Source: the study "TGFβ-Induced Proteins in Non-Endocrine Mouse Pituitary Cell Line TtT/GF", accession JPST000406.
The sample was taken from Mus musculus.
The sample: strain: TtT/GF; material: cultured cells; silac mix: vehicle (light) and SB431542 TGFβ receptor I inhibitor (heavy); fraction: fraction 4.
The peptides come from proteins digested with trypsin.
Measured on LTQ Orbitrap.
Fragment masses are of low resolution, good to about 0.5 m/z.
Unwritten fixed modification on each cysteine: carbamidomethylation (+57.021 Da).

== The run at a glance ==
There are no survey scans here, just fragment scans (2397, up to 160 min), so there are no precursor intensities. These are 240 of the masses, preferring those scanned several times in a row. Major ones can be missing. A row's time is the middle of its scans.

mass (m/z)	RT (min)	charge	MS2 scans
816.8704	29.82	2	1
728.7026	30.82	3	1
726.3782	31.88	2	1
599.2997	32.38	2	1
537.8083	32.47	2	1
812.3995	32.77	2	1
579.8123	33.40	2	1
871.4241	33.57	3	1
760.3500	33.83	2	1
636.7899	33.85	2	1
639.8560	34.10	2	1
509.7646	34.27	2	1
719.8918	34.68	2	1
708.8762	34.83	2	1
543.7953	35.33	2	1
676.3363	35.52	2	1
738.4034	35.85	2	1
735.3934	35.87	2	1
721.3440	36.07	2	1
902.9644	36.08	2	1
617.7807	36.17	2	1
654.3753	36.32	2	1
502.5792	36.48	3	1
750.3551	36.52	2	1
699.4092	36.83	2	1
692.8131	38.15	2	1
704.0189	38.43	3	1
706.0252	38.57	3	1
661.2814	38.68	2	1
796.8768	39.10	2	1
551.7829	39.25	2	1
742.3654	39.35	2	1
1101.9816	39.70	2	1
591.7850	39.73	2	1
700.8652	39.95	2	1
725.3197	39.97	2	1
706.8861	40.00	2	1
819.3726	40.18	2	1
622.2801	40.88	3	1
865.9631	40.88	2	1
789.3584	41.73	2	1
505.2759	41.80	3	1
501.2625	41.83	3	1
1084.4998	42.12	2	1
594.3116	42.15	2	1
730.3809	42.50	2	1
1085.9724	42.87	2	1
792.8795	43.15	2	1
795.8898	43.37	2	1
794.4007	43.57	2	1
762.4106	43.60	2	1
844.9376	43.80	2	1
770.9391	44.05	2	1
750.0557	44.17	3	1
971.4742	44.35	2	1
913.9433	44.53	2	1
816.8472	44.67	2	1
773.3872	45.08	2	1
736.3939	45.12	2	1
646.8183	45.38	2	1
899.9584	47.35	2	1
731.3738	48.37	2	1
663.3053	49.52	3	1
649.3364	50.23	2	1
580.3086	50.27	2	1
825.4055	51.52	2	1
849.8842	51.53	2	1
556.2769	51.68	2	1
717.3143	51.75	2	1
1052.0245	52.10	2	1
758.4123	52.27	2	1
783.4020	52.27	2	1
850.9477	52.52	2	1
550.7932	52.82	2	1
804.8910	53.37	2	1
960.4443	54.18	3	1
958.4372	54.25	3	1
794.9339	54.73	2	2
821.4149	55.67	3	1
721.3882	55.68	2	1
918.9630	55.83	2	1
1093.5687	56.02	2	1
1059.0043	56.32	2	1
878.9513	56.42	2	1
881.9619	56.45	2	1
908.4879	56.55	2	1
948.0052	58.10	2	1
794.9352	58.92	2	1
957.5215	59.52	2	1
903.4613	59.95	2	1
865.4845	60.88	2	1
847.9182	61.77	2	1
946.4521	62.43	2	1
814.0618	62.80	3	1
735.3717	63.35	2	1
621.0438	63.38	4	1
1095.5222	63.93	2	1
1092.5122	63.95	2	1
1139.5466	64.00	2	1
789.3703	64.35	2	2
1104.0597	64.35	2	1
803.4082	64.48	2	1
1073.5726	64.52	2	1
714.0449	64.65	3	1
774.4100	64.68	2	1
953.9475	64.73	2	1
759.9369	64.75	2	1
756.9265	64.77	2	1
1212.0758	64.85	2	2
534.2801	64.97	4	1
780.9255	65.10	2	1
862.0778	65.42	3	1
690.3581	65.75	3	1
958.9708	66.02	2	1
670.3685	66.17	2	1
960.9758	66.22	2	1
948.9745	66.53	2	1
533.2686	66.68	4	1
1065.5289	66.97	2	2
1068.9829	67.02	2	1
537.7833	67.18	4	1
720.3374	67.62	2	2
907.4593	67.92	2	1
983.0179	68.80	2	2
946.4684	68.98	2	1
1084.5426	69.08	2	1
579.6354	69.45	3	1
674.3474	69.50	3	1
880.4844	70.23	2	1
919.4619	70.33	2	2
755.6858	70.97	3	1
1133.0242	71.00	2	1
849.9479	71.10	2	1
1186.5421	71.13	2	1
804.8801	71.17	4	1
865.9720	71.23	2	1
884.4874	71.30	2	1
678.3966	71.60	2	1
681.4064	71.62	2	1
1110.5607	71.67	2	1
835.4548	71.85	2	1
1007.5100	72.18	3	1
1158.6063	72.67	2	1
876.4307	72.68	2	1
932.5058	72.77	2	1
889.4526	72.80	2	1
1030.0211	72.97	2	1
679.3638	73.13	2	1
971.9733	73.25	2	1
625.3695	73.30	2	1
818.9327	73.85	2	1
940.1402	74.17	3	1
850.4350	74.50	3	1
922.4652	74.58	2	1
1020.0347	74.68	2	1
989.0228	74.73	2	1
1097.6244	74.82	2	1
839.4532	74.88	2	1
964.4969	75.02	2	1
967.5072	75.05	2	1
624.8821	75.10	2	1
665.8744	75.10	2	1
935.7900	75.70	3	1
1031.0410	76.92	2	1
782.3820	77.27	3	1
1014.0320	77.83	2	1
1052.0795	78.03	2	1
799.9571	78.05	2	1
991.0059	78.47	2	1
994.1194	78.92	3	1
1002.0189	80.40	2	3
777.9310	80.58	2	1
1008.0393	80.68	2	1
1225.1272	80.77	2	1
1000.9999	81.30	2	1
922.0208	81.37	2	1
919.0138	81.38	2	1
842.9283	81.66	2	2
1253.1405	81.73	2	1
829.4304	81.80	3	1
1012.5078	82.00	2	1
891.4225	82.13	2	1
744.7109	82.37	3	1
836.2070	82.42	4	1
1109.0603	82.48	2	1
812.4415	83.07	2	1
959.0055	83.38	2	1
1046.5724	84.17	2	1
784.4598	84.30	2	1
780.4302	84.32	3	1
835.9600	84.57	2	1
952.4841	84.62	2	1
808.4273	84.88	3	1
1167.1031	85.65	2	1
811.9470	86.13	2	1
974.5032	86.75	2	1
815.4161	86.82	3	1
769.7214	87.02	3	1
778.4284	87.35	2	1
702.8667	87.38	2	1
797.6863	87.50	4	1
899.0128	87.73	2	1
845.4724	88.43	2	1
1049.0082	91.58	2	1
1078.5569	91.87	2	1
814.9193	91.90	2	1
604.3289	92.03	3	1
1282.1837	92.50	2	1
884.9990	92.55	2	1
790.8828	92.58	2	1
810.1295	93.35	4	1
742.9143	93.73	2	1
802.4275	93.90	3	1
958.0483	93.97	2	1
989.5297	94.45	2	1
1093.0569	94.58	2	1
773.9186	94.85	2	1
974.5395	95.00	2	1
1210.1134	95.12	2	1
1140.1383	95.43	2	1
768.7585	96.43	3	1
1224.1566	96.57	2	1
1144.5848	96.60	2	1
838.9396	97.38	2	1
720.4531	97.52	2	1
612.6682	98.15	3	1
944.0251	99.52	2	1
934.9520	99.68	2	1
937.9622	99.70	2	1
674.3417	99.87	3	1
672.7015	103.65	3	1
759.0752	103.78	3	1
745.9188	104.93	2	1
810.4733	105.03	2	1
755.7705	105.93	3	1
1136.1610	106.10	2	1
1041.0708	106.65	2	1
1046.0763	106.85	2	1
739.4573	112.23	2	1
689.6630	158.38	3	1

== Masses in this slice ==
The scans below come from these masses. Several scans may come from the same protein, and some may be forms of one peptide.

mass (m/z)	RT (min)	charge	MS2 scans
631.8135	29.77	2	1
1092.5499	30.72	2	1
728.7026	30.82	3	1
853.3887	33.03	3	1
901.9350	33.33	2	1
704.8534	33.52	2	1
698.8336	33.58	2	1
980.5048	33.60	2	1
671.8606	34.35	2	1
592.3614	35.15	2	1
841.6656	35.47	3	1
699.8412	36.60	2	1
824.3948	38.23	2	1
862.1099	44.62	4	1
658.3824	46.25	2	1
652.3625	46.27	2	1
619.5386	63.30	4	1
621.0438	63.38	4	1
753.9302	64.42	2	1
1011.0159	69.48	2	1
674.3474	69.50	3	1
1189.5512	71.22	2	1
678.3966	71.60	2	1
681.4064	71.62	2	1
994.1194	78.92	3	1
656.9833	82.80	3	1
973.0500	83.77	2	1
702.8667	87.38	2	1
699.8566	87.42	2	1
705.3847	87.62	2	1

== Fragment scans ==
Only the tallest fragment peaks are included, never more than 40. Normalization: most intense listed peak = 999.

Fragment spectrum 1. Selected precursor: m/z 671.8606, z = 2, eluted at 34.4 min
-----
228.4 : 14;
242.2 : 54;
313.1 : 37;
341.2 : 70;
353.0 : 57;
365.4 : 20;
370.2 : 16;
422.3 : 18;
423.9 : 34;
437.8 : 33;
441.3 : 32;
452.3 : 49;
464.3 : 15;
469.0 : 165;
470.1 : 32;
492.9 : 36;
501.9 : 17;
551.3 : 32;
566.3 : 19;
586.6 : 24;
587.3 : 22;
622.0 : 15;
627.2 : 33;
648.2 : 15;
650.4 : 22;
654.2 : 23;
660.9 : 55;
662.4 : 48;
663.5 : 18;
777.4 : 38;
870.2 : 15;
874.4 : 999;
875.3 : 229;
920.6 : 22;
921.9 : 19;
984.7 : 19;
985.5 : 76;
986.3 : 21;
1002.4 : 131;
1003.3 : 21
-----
Proposed sequence: VAAVQPPEEGPSR[Label:13C(6)] (confidence 99%)
Annotated peaks: 874.4 is y8, 875.3 is y8 isotope, 469.0 is b5, 1002.4 is y9, 985.5 is y9-NH3, 341.2 is b4, 242.2 is b3, 452.3 is b5-NH3, 662.4 is y6-H2O, 777.4 is y7, 313.1 is a4, 437.8 is y8++, 551.3 is y5, 470.1 is b5 isotope, 441.3 is a5, 986.3 is y9-NH3 isotope, 1003.3 is y9 isotope, 365.4 is y3, 566.3 is b6, 422.3 is y4

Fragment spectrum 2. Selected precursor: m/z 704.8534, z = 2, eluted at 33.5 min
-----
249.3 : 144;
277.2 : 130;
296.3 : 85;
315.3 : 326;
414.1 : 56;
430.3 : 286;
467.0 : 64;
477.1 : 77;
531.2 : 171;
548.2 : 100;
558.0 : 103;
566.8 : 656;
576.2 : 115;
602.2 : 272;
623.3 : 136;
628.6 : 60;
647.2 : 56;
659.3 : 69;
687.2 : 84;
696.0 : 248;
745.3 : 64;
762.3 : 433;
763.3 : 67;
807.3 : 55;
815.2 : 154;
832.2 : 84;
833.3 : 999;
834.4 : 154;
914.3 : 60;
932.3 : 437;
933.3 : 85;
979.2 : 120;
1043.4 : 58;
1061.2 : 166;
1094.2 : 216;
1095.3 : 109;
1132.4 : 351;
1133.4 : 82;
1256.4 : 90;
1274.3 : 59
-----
Proposed sequence: YLAEVACGDDR[Label:13C(6)]K[Label:13C(6)] (confidence 99%)
Annotated peaks: 833.3 is y7, 566.8 is y10++, 932.3 is y8, 762.3 is y6, 1132.4 is y10, 315.3 is y2, 430.3 is y3, 602.2 is y5, 696.0 is precursor-H2O++, 1094.2 is b10, 531.2 is y9++, 1061.2 is y9, 834.4 is y7 isotope, 815.2 is y7-H2O, 623.3 is y11++, 277.2 is b2, 979.2 is b9, 576.2 is b5, 1095.3 is b10 isotope, 548.2 is a5, 1256.4 is b11, 933.3 is y8 isotope, 1133.4 is y10 isotope, 477.1 is b4, 763.3 is y6 isotope, 467.0 is y8++, 745.3 is y6-NH3, 914.3 is y8-H2O, 628.6 is b11++, 1043.4 is y9-H2O, 647.2 is b6, 807.3 is b7

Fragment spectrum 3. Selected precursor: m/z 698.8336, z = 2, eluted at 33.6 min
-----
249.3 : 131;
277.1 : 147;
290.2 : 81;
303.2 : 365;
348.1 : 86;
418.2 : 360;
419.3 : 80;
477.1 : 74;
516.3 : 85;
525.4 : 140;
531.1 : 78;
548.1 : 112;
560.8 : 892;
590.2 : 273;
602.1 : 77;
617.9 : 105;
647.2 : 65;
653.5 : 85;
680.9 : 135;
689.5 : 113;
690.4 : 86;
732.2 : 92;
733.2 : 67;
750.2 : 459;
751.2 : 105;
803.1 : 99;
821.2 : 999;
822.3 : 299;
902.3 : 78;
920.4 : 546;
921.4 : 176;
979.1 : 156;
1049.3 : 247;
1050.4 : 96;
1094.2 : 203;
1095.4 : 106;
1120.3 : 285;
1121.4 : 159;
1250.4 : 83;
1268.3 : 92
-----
Compared with scan 2, the neutral mass is about 12.04 Da lighter. Shared peaks include scan 2's b2, b4, b6, b9 and b10. Moved by the same mass: that scan's y2 to 303.2, y3 to 418.2, y5 to 590.2, y6 to 750.2, y7 to 821.2.
Proposed sequence: YLAEVACGDDRK (confidence 99%)
Annotated peaks: 821.2 is y7, 560.8 is y10++, 920.4 is y8, 750.2 is y6, 303.2 is y2, 418.2 is y3, 822.3 is y7 isotope, 1120.3 is y10, 590.2 is y5, 1049.3 is y9, 1094.2 is b10, 921.4 is y8 isotope, 1121.4 is y10 isotope, 979.1 is b9, 277.1 is b2, 525.4 is y9++, 689.5 is precursor-H2O++, 548.1 is a5, 1095.4 is b10 isotope, 751.2 is y6 isotope, 1050.4 is y9 isotope, 732.2 is y6-H2O, 348.1 is b3, 516.3 is y9-H2O++ or y4-NH3, 1250.4 is b11, 419.3 is y3 isotope, 902.3 is y8-H2O, 477.1 is b4, 647.2 is b6

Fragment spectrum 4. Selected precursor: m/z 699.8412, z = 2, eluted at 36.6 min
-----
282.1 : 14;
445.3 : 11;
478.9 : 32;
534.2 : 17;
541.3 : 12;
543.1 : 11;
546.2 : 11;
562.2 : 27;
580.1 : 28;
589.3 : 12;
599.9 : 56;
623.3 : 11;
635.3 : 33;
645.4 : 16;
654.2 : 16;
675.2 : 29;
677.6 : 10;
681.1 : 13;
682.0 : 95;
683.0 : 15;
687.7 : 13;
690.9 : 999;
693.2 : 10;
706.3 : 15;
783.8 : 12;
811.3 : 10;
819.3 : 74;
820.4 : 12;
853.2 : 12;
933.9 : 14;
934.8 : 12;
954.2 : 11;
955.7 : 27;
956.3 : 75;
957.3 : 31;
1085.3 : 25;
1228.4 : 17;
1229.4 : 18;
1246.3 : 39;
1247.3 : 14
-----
Proposed sequence: EALEHLCTYEK[Label:13C(6)] (confidence 99%)
Annotated peaks: 690.9 is precursor-H2O++, 956.3 is y7, 819.3 is y6, 599.9 is y9++, 1246.3 is b10, 635.3 is y10++, 478.9 is y7++, 957.3 is y7 isotope, 675.2 is b6-H2O, 580.1 is b5, 562.2 is b5-H2O, 1085.3 is y8, 1247.3 is b10 isotope, 282.1 is y2, 820.4 is y6 isotope, 546.2 is y4, 693.2 is b6

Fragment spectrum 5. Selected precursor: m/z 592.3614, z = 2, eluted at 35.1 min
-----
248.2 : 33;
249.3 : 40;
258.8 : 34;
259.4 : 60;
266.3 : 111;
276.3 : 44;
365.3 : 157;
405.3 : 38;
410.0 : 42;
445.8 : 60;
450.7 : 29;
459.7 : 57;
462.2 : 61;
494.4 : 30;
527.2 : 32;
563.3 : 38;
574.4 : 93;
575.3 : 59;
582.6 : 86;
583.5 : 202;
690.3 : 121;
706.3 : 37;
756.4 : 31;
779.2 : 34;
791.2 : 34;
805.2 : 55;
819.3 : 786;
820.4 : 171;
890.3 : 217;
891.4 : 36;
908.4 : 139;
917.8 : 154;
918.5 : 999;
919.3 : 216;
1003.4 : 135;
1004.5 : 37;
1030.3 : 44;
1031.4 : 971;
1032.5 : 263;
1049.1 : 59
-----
Proposed sequence: IR[Label:13C(6)]EGEVEVLK[Label:13C(6)] (confidence 99%)
Annotated peaks: 918.5 is b8, 1031.4 is b9, 819.3 is b7, 1032.5 is b9 isotope, 919.3 is b8 isotope, 583.5 is precursor-H2O++, 820.4 is b7 isotope, 365.3 is y3, 908.4 is y8, 690.3 is b6, 266.3 is y2, 574.4 is b5-NH3, 462.2 is b4, 276.3 is b2, 249.3 is y2-NH3, 563.3 is a5, 405.3 is b3, 494.4 is y4

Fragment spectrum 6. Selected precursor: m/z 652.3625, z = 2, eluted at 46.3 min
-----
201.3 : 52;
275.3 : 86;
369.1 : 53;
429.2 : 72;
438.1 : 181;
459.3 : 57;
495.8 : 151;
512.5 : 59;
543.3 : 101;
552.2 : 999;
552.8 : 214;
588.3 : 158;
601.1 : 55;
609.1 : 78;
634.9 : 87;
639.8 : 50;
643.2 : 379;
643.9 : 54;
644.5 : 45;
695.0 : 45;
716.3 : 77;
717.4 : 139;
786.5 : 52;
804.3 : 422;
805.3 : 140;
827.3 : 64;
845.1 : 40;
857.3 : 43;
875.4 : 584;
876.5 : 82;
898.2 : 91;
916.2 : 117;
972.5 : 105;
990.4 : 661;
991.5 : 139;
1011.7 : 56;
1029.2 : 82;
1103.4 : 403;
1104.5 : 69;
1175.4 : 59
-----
Proposed sequence: SLLDASEEAIKK (confidence 99%)
Annotated peaks: 552.2 is y10++, 990.4 is y9, 875.4 is y8, 804.3 is y7, 1103.4 is y10, 643.2 is precursor-H2O++, 438.1 is y8++, 588.3 is y5, 495.8 is y9++, 805.3 is y7 isotope, 991.5 is y9 isotope, 717.4 is y6, 916.2 is b9, 972.5 is y9-H2O, 543.3 is y10-H2O++, 898.2 is b9-H2O, 275.3 is y2, 876.5 is y8 isotope, 1029.2 is b10, 609.1 is y11++, 716.3 is b7, 429.2 is b4, 1104.5 is y10 isotope, 827.3 is b8-H2O, 459.3 is y4, 786.5 is y7-H2O, 857.3 is y8-H2O, 845.1 is b8

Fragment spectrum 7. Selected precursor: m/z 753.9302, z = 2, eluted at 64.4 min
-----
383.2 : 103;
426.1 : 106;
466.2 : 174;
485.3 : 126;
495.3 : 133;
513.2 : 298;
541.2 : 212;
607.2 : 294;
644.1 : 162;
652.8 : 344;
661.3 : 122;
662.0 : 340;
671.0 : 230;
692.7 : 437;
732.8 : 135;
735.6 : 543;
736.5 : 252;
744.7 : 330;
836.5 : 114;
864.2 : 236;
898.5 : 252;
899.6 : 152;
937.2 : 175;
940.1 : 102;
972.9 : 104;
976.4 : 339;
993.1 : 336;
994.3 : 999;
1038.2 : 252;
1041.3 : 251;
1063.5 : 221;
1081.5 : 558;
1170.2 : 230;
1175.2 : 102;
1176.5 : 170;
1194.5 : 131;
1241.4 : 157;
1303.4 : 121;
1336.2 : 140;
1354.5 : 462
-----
Proposed sequence: AIQLSGTEQLEALK[Label:13C(6)] (confidence 99%)
Annotated peaks: 994.3 is y9, 1081.5 is y10, 1354.5 is b13, 662.0 is y12++, 744.7 is precursor-H2O++, 513.2 is b5, 1041.3 is b10, 671.0 is b7, 1170.2 is b11, 541.2 is y10++, 937.2 is y8, 466.2 is y4, 1176.5 is y11-H2O, 1241.4 is b12, 1194.5 is y11, 426.1 is b4

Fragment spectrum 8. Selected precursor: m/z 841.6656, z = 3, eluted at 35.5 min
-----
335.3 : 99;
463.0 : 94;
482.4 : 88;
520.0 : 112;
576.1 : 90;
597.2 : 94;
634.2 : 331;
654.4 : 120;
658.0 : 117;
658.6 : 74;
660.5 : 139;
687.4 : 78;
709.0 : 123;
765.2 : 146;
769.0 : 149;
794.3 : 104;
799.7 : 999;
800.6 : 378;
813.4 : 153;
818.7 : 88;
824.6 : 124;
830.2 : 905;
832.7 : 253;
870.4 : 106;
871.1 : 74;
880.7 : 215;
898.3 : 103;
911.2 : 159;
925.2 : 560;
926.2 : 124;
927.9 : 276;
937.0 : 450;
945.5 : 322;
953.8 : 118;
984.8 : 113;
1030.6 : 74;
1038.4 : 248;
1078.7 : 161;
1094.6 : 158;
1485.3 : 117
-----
Proposed sequence: HCQDIDECQQGNLCMNGQCR (confidence 99%)
Annotated peaks: 799.7 is b13++, 925.2 is y7, 634.2 is y5, 945.5 is b15++, 1038.4 is y8, 1094.6 is b18++, 813.4 is y13++, 769.0 is b6, 765.2 is y6, 926.2 is y7 isotope, 1485.3 is b12, 658.0 is b10++, 520.0 is y4, 898.3 is b7, 335.3 is y2, 463.0 is y3, 1030.6 is b17++

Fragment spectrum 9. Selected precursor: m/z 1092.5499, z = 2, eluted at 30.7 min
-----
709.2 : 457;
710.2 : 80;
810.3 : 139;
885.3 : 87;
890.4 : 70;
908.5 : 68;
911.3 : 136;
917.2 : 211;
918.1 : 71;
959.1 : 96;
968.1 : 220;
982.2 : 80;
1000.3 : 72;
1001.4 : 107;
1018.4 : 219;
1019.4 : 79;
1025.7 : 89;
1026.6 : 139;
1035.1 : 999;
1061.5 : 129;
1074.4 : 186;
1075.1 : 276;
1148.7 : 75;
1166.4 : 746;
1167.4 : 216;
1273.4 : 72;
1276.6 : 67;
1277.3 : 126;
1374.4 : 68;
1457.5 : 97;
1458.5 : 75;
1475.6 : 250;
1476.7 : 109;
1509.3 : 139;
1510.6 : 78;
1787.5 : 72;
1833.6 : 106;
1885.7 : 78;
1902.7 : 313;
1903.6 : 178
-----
Proposed sequence: DK[Label:13C(6)]TPVQSQQPSATTPSGADEK[Label:13C(6)] (confidence 99%)
Annotated peaks: 1035.1 is y20++, 1166.4 is y12, 709.2 is y7, 1902.7 is b19, 1475.6 is b14, 968.1 is y19++, 1018.4 is b9, 1167.4 is y12 isotope, 917.2 is y18++, 1903.6 is b19 isotope, 810.3 is y8, 911.3 is y9, 1476.7 is b14 isotope, 1001.4 is b9-NH3, 1457.5 is b14-H2O, 982.2 is y10, 710.2 is y7 isotope, 1019.4 is b9 isotope, 1885.7 is b19-NH3, 1000.3 is b9-H2O, 1273.4 is b12, 890.4 is b8, 908.5 is y18-H2O++, 1374.4 is b13, 1276.6 is y13-H2O

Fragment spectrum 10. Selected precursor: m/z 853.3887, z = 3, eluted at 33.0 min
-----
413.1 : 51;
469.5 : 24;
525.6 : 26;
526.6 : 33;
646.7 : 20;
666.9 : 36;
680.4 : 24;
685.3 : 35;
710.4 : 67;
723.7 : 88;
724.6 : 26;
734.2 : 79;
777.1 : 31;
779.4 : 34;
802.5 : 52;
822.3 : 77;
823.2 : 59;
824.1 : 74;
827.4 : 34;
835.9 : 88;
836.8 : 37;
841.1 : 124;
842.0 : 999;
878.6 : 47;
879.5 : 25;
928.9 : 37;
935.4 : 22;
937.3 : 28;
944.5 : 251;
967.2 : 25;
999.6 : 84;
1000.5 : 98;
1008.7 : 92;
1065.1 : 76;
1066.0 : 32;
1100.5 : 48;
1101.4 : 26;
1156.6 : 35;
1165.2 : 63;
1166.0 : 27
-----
Proposed sequence: QTEALQNQAQHQEDDHSQMGTR[Label:13C(6)] (confidence 99%)
Annotated peaks: 944.5 is y16++, 1008.7 is y17++, 723.7 is y12++, 999.6 is y17-H2O++, 822.3 is y7, 1065.1 is y18++, 1165.2 is y20++, 413.1 is b4-NH3, 1100.5 is y19++, 685.3 is y6

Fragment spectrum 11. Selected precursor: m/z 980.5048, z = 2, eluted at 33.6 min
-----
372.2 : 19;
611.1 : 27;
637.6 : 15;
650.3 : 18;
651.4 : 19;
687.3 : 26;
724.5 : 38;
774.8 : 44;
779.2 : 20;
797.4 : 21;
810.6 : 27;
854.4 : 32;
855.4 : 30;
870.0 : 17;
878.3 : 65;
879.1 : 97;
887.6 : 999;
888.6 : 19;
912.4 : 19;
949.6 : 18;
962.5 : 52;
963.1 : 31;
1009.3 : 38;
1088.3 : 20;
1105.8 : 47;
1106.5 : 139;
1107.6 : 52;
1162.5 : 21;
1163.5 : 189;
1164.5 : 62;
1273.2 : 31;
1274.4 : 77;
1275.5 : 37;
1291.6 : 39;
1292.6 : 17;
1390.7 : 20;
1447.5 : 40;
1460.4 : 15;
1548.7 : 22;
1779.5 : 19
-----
Proposed sequence: GEPGATGVQGPPGPAGEEGK[Label:13C(6)]R[Label:13C(6)] (confidence 99%)
Annotated peaks: 887.6 is y19++, 1163.5 is y12, 1106.5 is y11, 878.3 is y19-H2O++, 1164.5 is y12 isotope, 1107.6 is y11 isotope, 774.8 is y16++, 1291.6 is y13, 1009.3 is y10, 724.5 is y15++, 854.4 is b10, 810.6 is y17++, 687.3 is y6, 1548.7 is y16, 797.4 is b9, 1390.7 is y14, 779.2 is b9-H2O, 912.4 is y9, 372.2 is y3, 1292.6 is y13 isotope

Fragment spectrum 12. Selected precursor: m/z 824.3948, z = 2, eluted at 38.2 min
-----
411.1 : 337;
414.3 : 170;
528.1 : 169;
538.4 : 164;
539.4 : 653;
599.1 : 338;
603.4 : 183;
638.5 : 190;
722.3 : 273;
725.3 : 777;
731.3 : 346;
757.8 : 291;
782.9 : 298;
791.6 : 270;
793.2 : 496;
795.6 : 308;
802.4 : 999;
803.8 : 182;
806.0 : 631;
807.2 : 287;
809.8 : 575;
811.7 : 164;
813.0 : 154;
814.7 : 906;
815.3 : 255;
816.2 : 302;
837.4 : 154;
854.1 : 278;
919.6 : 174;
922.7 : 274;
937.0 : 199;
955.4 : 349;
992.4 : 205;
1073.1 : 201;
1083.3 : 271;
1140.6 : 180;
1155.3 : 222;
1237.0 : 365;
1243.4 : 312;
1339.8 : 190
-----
Proposed sequence: VSAFCQTESVQTER[Label:13C(6)] (confidence 99%)
Annotated peaks: 725.3 is y6, 539.4 is y4, 955.4 is y8, 731.3 is y12++, 411.1 is y3, 1243.4 is y10, 722.3 is y12-H2O++, 1083.3 is y9, 815.3 is precursor-H2O++

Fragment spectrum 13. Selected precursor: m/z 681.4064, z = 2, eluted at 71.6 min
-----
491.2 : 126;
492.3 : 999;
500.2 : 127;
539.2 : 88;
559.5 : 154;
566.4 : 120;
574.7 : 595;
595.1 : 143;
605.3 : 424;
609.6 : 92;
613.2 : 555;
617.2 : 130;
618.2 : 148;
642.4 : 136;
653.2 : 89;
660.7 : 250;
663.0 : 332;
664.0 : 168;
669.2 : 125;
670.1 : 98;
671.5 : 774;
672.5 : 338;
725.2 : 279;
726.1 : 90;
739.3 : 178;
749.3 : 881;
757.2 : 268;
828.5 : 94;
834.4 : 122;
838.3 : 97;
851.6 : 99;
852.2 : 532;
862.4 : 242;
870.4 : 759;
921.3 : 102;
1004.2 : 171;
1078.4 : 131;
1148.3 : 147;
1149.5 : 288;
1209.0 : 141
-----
Proposed sequence: VIASELGSLPELK[Label:13C(6)] (confidence 99%)
Annotated peaks: 492.3 is y4, 749.3 is y7, 870.4 is b9, 613.2 is b6, 605.3 is y5, 1149.5 is y11, 757.2 is b8, 862.4 is y8, 739.3 is b8-H2O, 1078.4 is y10 or b11-H2O, 500.2 is b5

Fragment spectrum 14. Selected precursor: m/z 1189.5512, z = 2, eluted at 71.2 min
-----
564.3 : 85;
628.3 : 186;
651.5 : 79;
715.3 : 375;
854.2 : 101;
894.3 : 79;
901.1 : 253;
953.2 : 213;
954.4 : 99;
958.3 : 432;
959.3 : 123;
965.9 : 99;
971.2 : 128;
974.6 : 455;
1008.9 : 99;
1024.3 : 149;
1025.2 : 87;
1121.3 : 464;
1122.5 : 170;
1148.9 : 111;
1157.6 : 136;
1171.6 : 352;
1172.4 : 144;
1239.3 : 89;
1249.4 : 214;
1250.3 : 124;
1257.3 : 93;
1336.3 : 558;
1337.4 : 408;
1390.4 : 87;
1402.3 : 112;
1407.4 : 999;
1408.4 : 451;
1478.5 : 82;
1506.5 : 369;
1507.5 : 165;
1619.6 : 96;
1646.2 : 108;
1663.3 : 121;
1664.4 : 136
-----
Proposed sequence: LTESPCALVASQYGWSGNM[Oxidation]ER[Label:13C(6)] (confidence 99%)
Annotated peaks: 1407.4 is y12, 1336.3 is y11, 1121.3 is y9, 974.6 is y17++, 1408.4 is y12 isotope, 958.3 is y8, 1337.4 is y11 isotope, 715.3 is y6, 1506.5 is y13, 901.1 is y7, 1249.4 is y10, 953.2 is b9-H2O, 628.3 is y5, 1122.5 is y9 isotope, 1507.5 is y13 isotope, 1024.3 is b10-H2O, 971.2 is b9, 1250.3 is y10 isotope, 959.3 is y8 isotope, 854.2 is b8-H2O, 1008.9 is y18-H2O++, 1619.6 is y14, 1257.3 is b12, 1239.3 is b12-H2O, 1025.2 is b10-H2O isotope, 1390.4 is y12-NH3

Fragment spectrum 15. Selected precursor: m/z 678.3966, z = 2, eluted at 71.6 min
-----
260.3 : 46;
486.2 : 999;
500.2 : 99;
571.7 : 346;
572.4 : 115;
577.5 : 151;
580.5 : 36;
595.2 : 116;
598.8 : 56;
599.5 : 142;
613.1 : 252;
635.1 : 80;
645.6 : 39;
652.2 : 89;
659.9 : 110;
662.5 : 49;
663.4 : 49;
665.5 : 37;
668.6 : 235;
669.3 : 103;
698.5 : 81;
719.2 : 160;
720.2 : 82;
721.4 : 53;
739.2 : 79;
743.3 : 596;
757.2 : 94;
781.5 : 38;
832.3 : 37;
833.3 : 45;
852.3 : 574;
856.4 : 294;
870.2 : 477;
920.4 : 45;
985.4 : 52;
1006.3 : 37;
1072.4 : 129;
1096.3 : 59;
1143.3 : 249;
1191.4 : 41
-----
Relative to scan 13, this peptide measures about 6.02 Da lighter. Recurring here: that scan's b5, b6, b8 and b9. Moved by the same mass: scan 13's y4 to 486.2, y5 to 599.5, y7 to 743.3, y8 to 856.4, y11 to 1143.3.
Proposed sequence: VIASELGSLPELK (confidence 99%)
Annotated peaks: 486.2 is y4, 743.3 is y7, 852.3 is b9-H2O, 870.2 is b9, 856.4 is y8, 613.1 is b6, 1143.3 is y11, 599.5 is y5, 1072.4 is y10, 595.2 is b6-H2O, 572.4 is y11++, 669.3 is precursor-H2O++, 500.2 is b5, 757.2 is b8, 652.2 is b7-H2O, 739.2 is b8-H2O, 1096.3 is b11, 985.4 is y9, 1191.4 is b12-H2O

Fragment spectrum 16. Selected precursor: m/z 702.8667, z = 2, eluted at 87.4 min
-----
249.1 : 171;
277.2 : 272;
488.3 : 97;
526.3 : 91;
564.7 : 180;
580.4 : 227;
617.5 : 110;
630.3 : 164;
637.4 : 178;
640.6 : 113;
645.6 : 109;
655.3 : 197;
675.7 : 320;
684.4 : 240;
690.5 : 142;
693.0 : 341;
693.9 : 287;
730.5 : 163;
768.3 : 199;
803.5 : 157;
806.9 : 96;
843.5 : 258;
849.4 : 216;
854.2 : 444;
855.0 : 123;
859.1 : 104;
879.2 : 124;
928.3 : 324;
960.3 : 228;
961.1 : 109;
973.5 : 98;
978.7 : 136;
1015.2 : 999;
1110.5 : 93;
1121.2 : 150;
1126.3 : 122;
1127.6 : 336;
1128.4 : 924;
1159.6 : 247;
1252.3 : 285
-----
Proposed sequence: IYLSCLEELMK[Label:13C(6)] (confidence 99%)
Annotated peaks: 1015.2 is y8, 1128.4 is y9, 928.3 is y7, 1252.3 is b10, 277.2 is b2, 768.3 is y6, 655.3 is y5, 564.7 is y9++, 249.1 is a2, 879.2 is b7, 1110.5 is y9-H2O, 526.3 is y4

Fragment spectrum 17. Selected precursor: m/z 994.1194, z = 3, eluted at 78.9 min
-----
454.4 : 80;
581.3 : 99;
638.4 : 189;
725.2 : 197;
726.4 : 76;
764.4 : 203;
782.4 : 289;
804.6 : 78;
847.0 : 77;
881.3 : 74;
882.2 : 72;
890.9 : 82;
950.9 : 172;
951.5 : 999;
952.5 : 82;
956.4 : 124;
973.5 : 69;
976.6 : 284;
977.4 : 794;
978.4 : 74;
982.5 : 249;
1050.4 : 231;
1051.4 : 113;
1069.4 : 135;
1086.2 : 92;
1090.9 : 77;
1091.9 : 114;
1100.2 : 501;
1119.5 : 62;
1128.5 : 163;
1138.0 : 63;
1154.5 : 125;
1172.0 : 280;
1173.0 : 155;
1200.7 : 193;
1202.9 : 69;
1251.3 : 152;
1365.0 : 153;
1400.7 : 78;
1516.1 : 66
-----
Proposed sequence: FSHDADPEVSYNSIFAMGMVGSGTNNAR[Label:13C(6)] (confidence 90%)
Annotated peaks: 1100.2 is b20++, 782.4 is y8, 1172.0 is b22++, 1050.4 is b19++, 764.4 is y8-H2O, 725.2 is y7 or b13++, 1200.7 is y12 or b23++, 638.4 is y6, 1128.5 is b21++, 1251.3 is b24++, 1069.4 is y11, 1154.5 is y22++, 956.4 is b17++, 581.3 is y5, 890.9 is b16++, 1090.9 is b20-H2O++, 1202.9 is y23-H2O++, 1119.5 is b21-H2O++

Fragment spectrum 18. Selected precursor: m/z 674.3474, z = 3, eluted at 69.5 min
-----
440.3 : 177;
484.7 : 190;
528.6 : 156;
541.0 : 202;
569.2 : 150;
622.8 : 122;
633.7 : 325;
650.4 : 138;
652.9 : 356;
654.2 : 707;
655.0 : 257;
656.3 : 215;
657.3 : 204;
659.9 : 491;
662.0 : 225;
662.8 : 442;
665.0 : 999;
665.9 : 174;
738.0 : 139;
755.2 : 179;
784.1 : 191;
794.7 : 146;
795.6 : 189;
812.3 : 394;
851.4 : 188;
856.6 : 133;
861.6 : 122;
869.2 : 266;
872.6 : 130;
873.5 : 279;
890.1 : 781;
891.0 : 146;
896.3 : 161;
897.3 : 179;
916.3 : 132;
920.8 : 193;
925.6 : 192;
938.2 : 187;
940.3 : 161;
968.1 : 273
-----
Proposed sequence: NGAVQAASAVVLQGGEEMQR[Label:13C(6)] (confidence 99%)
Annotated peaks: 890.1 is y17++, 662.8 is b15++, 812.3 is y7, 633.7 is b14++, 968.1 is b11, 869.2 is b10, 541.0 is b6, 920.8 is b19++, 925.6 is y18++, 484.7 is b11++, 755.2 is y6, 940.3 is y8, 569.2 is y4

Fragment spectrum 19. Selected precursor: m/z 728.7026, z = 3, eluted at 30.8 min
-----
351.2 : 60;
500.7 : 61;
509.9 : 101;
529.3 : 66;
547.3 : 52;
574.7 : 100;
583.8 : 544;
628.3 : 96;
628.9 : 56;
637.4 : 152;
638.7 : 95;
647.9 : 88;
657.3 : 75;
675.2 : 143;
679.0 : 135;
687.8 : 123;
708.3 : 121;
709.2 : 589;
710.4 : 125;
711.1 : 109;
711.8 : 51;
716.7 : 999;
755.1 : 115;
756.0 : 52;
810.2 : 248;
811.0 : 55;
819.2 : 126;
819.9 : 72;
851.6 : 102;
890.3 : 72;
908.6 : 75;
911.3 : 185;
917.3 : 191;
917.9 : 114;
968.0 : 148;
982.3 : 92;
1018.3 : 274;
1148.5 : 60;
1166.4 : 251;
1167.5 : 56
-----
Same neutral mass as scan 9, at another charge and at about the same time. Recurring here: scan 9's b9, y7, y8, y9, y10, y12, y18++ and y19++.
Proposed sequence: DK[Label:13C(6)]TPVQSQQPSATTPSGADEK[Label:13C(6)] (confidence 99%)
Annotated peaks: 709.2 is y7, 583.8 is y12++, 1018.3 is b9, 1166.4 is y12, 810.2 is y8, 917.3 is y18++, 911.3 is y9, 637.4 is b12++, 968.0 is y19++, 675.2 is b6, 819.2 is y16++, 710.4 is y7 isotope, 687.8 is b13++, 755.1 is y15++, 509.9 is b9++, 574.7 is y12-H2O++, 628.3 is b12-H2O++, 638.7 is y13-H2O++, 982.3 is y10, 647.9 is y13++, 657.3 is b6-H2O, 890.3 is b8, 529.3 is b5-H2O, 1148.5 is y12-H2O, 351.2 is b3, 1167.5 is y12 isotope, 811.0 is y8 isotope, 547.3 is b5, 711.8 is y14++

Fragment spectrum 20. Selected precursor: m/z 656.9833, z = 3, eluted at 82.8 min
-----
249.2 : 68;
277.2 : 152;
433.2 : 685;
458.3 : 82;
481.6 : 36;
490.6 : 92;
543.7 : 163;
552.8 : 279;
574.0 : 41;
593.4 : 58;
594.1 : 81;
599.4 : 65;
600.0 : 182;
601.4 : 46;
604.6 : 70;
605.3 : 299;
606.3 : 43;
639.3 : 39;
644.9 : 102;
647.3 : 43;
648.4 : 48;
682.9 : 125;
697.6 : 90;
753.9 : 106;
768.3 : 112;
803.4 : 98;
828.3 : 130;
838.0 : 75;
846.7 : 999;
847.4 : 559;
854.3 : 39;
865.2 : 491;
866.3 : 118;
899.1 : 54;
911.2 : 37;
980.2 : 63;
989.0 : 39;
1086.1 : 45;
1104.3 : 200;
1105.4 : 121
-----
Proposed sequence: FESVIHEFDPYFNYR[Label:13C(6)] (confidence 99%)
Annotated peaks: 846.7 is y13++, 433.2 is y6++, 865.2 is y6, 605.3 is y4, 552.8 is b9++, 1104.3 is b9, 543.7 is b9-H2O++, 277.2 is b2, 682.9 is b11++, 1105.4 is b9 isotope, 866.3 is y6 isotope, 768.3 is y5, 753.9 is y11++, 803.4 is y12++, 490.6 is y7++, 697.6 is y10++, 458.3 is y3, 838.0 is y13-H2O++, 249.2 is a2, 601.4 is b10++, 606.3 is y4 isotope

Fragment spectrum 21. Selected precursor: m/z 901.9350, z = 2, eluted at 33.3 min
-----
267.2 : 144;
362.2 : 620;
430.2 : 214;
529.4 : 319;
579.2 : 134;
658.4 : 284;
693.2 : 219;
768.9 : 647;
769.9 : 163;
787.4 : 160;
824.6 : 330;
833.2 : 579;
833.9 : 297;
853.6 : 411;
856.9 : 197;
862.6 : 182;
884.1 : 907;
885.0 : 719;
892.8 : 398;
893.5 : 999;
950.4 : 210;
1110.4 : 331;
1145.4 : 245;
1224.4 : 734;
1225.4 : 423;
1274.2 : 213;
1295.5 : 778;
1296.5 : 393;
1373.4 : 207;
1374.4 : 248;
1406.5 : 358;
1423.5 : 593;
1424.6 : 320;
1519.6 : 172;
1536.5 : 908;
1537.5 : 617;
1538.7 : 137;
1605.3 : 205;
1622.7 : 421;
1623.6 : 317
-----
Proposed sequence: HELQANCYEEVK[Label:13C(6)]DR[Label:13C(6)] (confidence 99%)
Annotated peaks: 1536.5 is y12, 1295.5 is y10, 1224.4 is y9, 768.9 is y12++, 362.2 is b3-H2O, 1537.5 is y12 isotope, 1423.5 is y11, 833.2 is y13++, 1225.4 is y9 isotope, 1622.7 is b13, 892.8 is precursor-H2O++, 1296.5 is y10 isotope, 1110.4 is y8, 1424.6 is y11 isotope, 529.4 is y4, 1623.6 is b13 isotope, 658.4 is y5, 1145.4 is b9, 693.2 is b6, 430.2 is y3, 1274.2 is b10, 950.4 is y7, 1373.4 is b11, 1519.6 is y12-NH3, 787.4 is y6, 267.2 is b2, 579.2 is b5

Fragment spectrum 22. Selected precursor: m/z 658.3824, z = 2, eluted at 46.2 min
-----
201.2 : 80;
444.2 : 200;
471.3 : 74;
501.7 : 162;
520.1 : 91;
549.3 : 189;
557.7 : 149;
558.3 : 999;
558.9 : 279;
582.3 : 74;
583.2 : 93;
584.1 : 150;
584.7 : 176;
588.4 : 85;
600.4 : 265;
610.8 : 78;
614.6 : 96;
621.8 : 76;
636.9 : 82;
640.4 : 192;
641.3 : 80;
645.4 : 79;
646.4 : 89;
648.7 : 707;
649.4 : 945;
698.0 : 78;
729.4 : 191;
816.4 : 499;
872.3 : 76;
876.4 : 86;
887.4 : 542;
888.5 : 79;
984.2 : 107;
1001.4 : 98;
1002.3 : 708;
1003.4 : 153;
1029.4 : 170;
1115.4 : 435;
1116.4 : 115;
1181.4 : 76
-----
Against scan 6, this peptide measures about 12.04 Da heavier. Recurring here: that scan's b10. Shifted by that mass: scan 6's y4 to 471.3, y5 to 600.4, y6 to 729.4, y7 to 816.4, y8 to 887.4.
Proposed sequence: SLLDASEEAIK[Label:13C(6)]K[Label:13C(6)] (confidence 99%)
Annotated peaks: 558.3 is y10++, 649.4 is precursor-H2O++, 1002.3 is y9, 887.4 is y8, 816.4 is y7, 1115.4 is y10, 600.4 is y5, 444.2 is y8++, 729.4 is y6, 549.3 is y10-H2O++, 1029.4 is b10, 501.7 is y9++, 1003.4 is y9 isotope, 1116.4 is y10 isotope, 1001.4 is a10, 583.2 is y5-NH3, 201.2 is b2, 888.5 is y8 isotope, 698.0 is b7-H2O, 471.3 is y4

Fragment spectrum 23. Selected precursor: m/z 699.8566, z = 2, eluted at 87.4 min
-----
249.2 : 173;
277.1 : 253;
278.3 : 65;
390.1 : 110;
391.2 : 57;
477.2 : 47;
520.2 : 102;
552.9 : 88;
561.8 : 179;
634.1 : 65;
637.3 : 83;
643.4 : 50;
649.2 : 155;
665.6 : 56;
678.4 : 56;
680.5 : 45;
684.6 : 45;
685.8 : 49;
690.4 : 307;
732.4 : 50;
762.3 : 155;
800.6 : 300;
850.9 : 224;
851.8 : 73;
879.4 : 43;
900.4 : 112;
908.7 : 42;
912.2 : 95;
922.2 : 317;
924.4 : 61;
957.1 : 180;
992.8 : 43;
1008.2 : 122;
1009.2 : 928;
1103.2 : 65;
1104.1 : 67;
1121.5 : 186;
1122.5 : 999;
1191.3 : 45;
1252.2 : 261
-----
Relative to scan 16, the neutral mass is about 6.02 Da lighter. Recurring here: that scan's b2 and b7. Moved by the same mass: scan 16's y4 to 520.2, y5 to 649.2, y6 to 762.3, y7 to 922.2, y8 to 1009.2.
Proposed sequence: IYLSCLEELMK (confidence 99%)
Annotated peaks: 1122.5 is y9, 1009.2 is y8, 922.2 is y7, 690.4 is precursor-H2O++, 277.1 is b2, 1121.5 is b9, 561.8 is y9++, 249.2 is a2, 649.2 is y5, 762.3 is y6, 1008.2 is b8, 390.1 is b3, 520.2 is y4, 552.9 is y9-H2O++, 637.3 is b5, 643.4 is y10++, 732.4 is b6-H2O, 477.2 is b4, 879.4 is b7

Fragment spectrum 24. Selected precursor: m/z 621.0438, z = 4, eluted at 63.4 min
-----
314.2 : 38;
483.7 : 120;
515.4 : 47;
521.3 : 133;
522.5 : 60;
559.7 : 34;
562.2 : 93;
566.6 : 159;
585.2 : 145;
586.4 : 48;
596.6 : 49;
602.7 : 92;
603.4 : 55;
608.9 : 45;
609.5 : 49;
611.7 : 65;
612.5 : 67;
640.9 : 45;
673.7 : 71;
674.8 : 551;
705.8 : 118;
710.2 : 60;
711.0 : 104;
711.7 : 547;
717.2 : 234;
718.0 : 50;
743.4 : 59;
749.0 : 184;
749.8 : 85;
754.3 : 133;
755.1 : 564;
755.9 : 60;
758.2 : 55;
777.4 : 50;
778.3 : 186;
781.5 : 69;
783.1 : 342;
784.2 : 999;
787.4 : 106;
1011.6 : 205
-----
Proposed sequence: MSLQTDEDEHSIEMHLPYTAK[Label:13C(6)] (confidence 99%)
Annotated peaks: 784.2 is y20+++, 755.1 is y19+++, 674.8 is y17+++, 717.2 is y12++, 1011.6 is y17++, 585.2 is y5, 521.3 is y13+++, 483.7 is y8++, 787.4 is b7-H2O, 602.7 is y15+++, 781.5 is y13++, 758.2 is b13++, 586.4 is y5 isotope, 314.2 is b3-H2O, 559.7 is y14+++

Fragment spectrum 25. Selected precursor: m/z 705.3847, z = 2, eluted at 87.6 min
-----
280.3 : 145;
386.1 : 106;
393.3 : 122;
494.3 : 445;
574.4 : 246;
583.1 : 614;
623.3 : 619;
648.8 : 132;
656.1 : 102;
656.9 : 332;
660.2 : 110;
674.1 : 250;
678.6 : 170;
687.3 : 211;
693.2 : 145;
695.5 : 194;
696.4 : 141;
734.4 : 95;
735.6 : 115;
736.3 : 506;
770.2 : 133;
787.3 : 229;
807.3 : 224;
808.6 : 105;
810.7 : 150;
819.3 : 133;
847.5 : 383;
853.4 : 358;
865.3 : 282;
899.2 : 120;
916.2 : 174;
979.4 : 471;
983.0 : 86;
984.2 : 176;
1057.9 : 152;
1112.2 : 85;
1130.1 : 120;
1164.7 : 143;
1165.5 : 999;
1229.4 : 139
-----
Proposed sequence: IMWNELETLVR[Label:13C(6)] (confidence 99%)
Annotated peaks: 1165.5 is y9, 623.3 is y5, 583.1 is y9++, 736.3 is y6, 979.4 is y8, 494.3 is y4, 865.3 is y7, 674.1 is b5, 787.3 is b6, 916.2 is b7, 280.3 is y2, 1229.4 is b10, 770.2 is b6-NH3, 648.8 is y10++, 393.3 is y3, 899.2 is b7-NH3, 656.1 is b5-H2O

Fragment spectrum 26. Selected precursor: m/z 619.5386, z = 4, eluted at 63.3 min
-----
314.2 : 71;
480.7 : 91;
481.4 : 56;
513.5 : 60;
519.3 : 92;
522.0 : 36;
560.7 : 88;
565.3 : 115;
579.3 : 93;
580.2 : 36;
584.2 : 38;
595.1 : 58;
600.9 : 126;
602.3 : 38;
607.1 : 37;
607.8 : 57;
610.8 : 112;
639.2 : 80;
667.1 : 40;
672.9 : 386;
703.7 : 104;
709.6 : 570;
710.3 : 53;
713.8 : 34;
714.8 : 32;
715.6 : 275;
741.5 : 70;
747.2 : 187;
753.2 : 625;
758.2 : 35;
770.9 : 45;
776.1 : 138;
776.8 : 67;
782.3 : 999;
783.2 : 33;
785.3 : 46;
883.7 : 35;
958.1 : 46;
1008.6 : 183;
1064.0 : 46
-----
Relative to scan 24, the neutral mass is about 6.02 Da lighter. Shifted by that mass, divided by the ion's charge: that scan's y5 to 579.3, y8++ to 480.7, y13+++ to 519.3, y15+++ to 600.9, y17++ to 1008.6.
Proposed sequence: MSLQTDEDEHSIEMHLPYTAK (confidence 99%)
Annotated peaks: 782.3 is y20+++, 753.2 is y19+++, 709.6 is y18-H2O+++, 672.9 is y17+++, 715.6 is y18+++, 1008.6 is y17++, 600.9 is y15+++, 579.3 is y5, 519.3 is y13+++, 480.7 is y8++, 314.2 is b3-H2O, 958.1 is y16++, 580.2 is y5 isotope

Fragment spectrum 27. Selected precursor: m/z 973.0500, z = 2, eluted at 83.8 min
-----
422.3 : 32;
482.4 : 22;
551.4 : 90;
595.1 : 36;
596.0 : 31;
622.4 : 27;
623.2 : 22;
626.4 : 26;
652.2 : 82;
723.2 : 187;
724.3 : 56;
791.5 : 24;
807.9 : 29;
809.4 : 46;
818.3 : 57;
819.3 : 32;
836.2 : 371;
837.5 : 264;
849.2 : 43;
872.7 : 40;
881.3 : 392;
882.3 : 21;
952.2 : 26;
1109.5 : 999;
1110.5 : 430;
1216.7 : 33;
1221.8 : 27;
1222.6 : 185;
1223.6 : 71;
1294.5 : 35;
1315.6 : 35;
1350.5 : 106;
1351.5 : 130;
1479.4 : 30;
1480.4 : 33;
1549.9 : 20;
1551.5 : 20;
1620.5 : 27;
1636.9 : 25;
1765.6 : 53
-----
Proposed sequence: IAPLAEGALPYNLAELQR[Label:13C(6)] (confidence 99%)
Annotated peaks: 1109.5 is y9, 1110.5 is y9 isotope, 881.3 is y16++, 836.2 is b9, 723.2 is b8, 1222.6 is y10, 1350.5 is y12, 551.4 is y4, 652.2 is b7, 1223.6 is y10 isotope, 818.3 is b9-H2O, 724.3 is b8 isotope, 849.2 is y7, 595.1 is b6, 1480.4 is y13 isotope, 819.3 is b9-H2O isotope, 422.3 is y3, 1479.4 is y13, 622.4 is y5, 1636.9 is b16

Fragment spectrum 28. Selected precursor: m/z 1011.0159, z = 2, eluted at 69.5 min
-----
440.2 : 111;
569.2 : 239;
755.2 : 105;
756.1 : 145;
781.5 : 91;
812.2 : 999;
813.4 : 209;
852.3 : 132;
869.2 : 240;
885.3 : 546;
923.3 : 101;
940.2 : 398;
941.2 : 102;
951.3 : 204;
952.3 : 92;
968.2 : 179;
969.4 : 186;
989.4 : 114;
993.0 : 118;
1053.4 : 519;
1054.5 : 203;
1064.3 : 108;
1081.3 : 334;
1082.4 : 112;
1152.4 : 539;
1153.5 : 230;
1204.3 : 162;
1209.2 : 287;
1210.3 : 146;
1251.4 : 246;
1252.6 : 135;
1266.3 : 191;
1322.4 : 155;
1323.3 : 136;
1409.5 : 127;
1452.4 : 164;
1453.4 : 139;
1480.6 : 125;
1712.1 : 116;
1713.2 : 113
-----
The same neutral mass as scan 18, at another charge and at about the same time. Recurring here: scan 18's b10, b11, y4, y6, y7 and y8.
Proposed sequence: NGAVQAASAVVLQGGEEMQR[Label:13C(6)] (confidence 99%)
Annotated peaks: 812.2 is y7, 1152.4 is y10, 1053.4 is y9, 940.2 is y8, 1081.3 is b12, 1209.2 is b13, 1251.4 is y11, 869.2 is b10, 569.2 is y4, 1153.5 is y10 isotope, 813.4 is y7 isotope, 951.3 is b11-NH3, 1054.5 is y9 isotope, 1266.3 is b14, 968.2 is b11, 1452.4 is b16, 1322.4 is y12, 1210.3 is b13 isotope, 1453.4 is b16 isotope, 1323.3 is y12 isotope, 1252.6 is y11 isotope, 1409.5 is y13, 1480.6 is y14, 1082.4 is b12 isotope, 440.2 is y3, 1064.3 is b12-NH3, 755.2 is y6, 941.2 is y8 isotope, 952.3 is b11-NH3 isotope

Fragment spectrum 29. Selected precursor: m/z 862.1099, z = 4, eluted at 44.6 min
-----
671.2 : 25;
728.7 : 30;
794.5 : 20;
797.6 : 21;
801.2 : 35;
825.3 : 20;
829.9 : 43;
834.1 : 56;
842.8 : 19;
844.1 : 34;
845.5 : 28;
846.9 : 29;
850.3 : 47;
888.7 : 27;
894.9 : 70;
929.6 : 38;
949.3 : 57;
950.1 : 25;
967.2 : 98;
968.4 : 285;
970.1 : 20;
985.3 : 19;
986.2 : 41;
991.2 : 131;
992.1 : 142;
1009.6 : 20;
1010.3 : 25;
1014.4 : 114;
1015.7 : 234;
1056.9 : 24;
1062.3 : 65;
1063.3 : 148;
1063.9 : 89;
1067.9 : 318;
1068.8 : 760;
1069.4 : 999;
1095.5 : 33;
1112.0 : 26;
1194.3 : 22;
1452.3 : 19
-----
Proposed sequence: IQCAAGYEQSEHNVCQDIDECTSGTHNCR[Label:13C(6)] (confidence 70%)
Annotated peaks: 1068.8 is y27+++, 968.4 is y24+++, 1015.7 is y26+++, 992.1 is y25+++ or b26-H2O+++, 894.9 is y22+++, 794.5 is b14++

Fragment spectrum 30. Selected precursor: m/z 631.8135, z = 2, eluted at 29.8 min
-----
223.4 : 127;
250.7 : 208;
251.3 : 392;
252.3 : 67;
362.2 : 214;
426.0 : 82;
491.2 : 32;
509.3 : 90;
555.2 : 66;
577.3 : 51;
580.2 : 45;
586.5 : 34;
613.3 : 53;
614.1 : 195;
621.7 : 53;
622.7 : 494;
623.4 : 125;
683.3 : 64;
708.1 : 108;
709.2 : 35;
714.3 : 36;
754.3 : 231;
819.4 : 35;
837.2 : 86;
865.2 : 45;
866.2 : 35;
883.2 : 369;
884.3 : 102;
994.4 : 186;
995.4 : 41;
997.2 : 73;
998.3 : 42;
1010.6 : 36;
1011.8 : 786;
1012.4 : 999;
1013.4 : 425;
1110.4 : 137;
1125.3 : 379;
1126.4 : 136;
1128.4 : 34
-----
Proposed sequence: HLEEAQECLK[Label:13C(6)] (confidence 99%)
Annotated peaks: 1012.4 is y8, 622.7 is precursor-H2O++, 1013.4 is y8 isotope, 1125.3 is y9, 883.2 is y7, 754.3 is y6, 362.2 is b3-H2O, 994.4 is y8-H2O, 1110.4 is b9, 1126.4 is y9 isotope, 708.1 is b6, 884.3 is y7 isotope, 509.3 is b4, 837.2 is b7, 426.0 is y3, 997.2 is b8, 555.2 is y4, 683.3 is y5, 580.2 is b5, 865.2 is y7-H2O, 998.3 is b8 isotope, 709.2 is b6 isotope, 491.2 is b4-H2O

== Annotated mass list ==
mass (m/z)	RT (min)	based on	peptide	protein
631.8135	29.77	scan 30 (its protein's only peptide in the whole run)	HLEEAQECLK[Label:13C(6)]	Zw10 (rests on one peptide)
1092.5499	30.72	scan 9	DK[Label:13C(6)]TPVQSQQPSATTPSGADEK[Label:13C(6)]	Psmd2
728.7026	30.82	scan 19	DK[Label:13C(6)]TPVQSQQPSATTPSGADEK[Label:13C(6)]	Psmd2
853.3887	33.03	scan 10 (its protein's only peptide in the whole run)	QTEALQNQAQHQEDDHSQMGTR[Label:13C(6)]	a variant or close relative of Pdxdc1 (rests on one peptide)
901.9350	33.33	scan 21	HELQANCYEEVK[Label:13C(6)]DR[Label:13C(6)]	Cfl1
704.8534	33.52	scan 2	YLAEVACGDDR[Label:13C(6)]K[Label:13C(6)]	Ywhaq
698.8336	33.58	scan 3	YLAEVACGDDRK	Ywhaq
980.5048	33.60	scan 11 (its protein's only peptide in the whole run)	GEPGATGVQGPPGPAGEEGK[Label:13C(6)]R[Label:13C(6)]	Col1a1 (rests on one peptide)
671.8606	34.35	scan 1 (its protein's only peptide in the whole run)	VAAVQPPEEGPSR[Label:13C(6)]	Eif4b (rests on one peptide)
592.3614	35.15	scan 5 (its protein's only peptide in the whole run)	IR[Label:13C(6)]EGEVEVLK[Label:13C(6)]	Cavin1 (rests on one peptide)
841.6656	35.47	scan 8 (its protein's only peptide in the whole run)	HCQDIDECQQGNLCMNGQCR	Ltbp1 (rests on one peptide)
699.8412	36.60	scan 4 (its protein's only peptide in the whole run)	EALEHLCTYEK[Label:13C(6)]	Naa15 (rests on one peptide)
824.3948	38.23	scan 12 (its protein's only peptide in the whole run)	VSAFCQTESVQTER[Label:13C(6)]	Cttnbp2nl (rests on one peptide)
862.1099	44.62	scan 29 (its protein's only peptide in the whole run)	IQCAAGYEQSEHNVCQDIDECTSGTHNCR[Label:13C(6)] (uncertain)	Efemp1, if the peptide is right (rests on one peptide)
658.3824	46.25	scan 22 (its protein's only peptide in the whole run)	SLLDASEEAIK[Label:13C(6)]K[Label:13C(6)]	Vcl (rests on one peptide)
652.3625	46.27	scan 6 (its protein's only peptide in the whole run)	SLLDASEEAIKK	Vcl (rests on one peptide)
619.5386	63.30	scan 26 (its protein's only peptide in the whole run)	MSLQTDEDEHSIEMHLPYTAK	Memo1 (rests on one peptide)
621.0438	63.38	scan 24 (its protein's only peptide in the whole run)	MSLQTDEDEHSIEMHLPYTAK[Label:13C(6)]	Memo1 (rests on one peptide)
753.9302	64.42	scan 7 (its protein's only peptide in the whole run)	AIQLSGTEQLEALK[Label:13C(6)]	Cops4 (rests on one peptide)
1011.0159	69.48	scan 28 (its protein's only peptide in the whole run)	NGAVQAASAVVLQGGEEMQR[Label:13C(6)]	Pepd (rests on one peptide)
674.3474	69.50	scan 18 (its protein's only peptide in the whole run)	NGAVQAASAVVLQGGEEMQR[Label:13C(6)]	Pepd (rests on one peptide)
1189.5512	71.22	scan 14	LTESPCALVASQYGWSGNM[Oxidation]ER[Label:13C(6)]	Hsp90b1
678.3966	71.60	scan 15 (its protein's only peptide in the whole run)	VIASELGSLPELK	Lars1 (rests on one peptide)
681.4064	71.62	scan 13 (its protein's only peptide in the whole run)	VIASELGSLPELK[Label:13C(6)]	Lars1 (rests on one peptide)
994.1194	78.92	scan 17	FSHDADPEVSYNSIFAMGMVGSGTNNAR[Label:13C(6)]	Psmd2
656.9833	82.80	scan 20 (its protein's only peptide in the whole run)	FESVIHEFDPYFNYR[Label:13C(6)]	Stt3a (rests on one peptide)
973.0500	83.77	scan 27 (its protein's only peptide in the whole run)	IAPLAEGALPYNLAELQR[Label:13C(6)]	Slc25a12 (rests on one peptide)
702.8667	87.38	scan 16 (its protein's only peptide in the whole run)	IYLSCLEELMK[Label:13C(6)]	Trip13 (rests on one peptide)
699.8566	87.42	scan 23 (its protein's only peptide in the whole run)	IYLSCLEELMK	Trip13 (rests on one peptide)
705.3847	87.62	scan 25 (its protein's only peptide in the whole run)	IMWNELETLVR[Label:13C(6)]	IntS13 (rests on one peptide)

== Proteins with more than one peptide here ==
- Scans 9, 17 and 19: 2 peptides of 26S proteasome non-ATPase regulatory subunit 2 (Psmd2, Q8VDM4). These scans cover residues 7-27 and 713-740 of its 908 residues.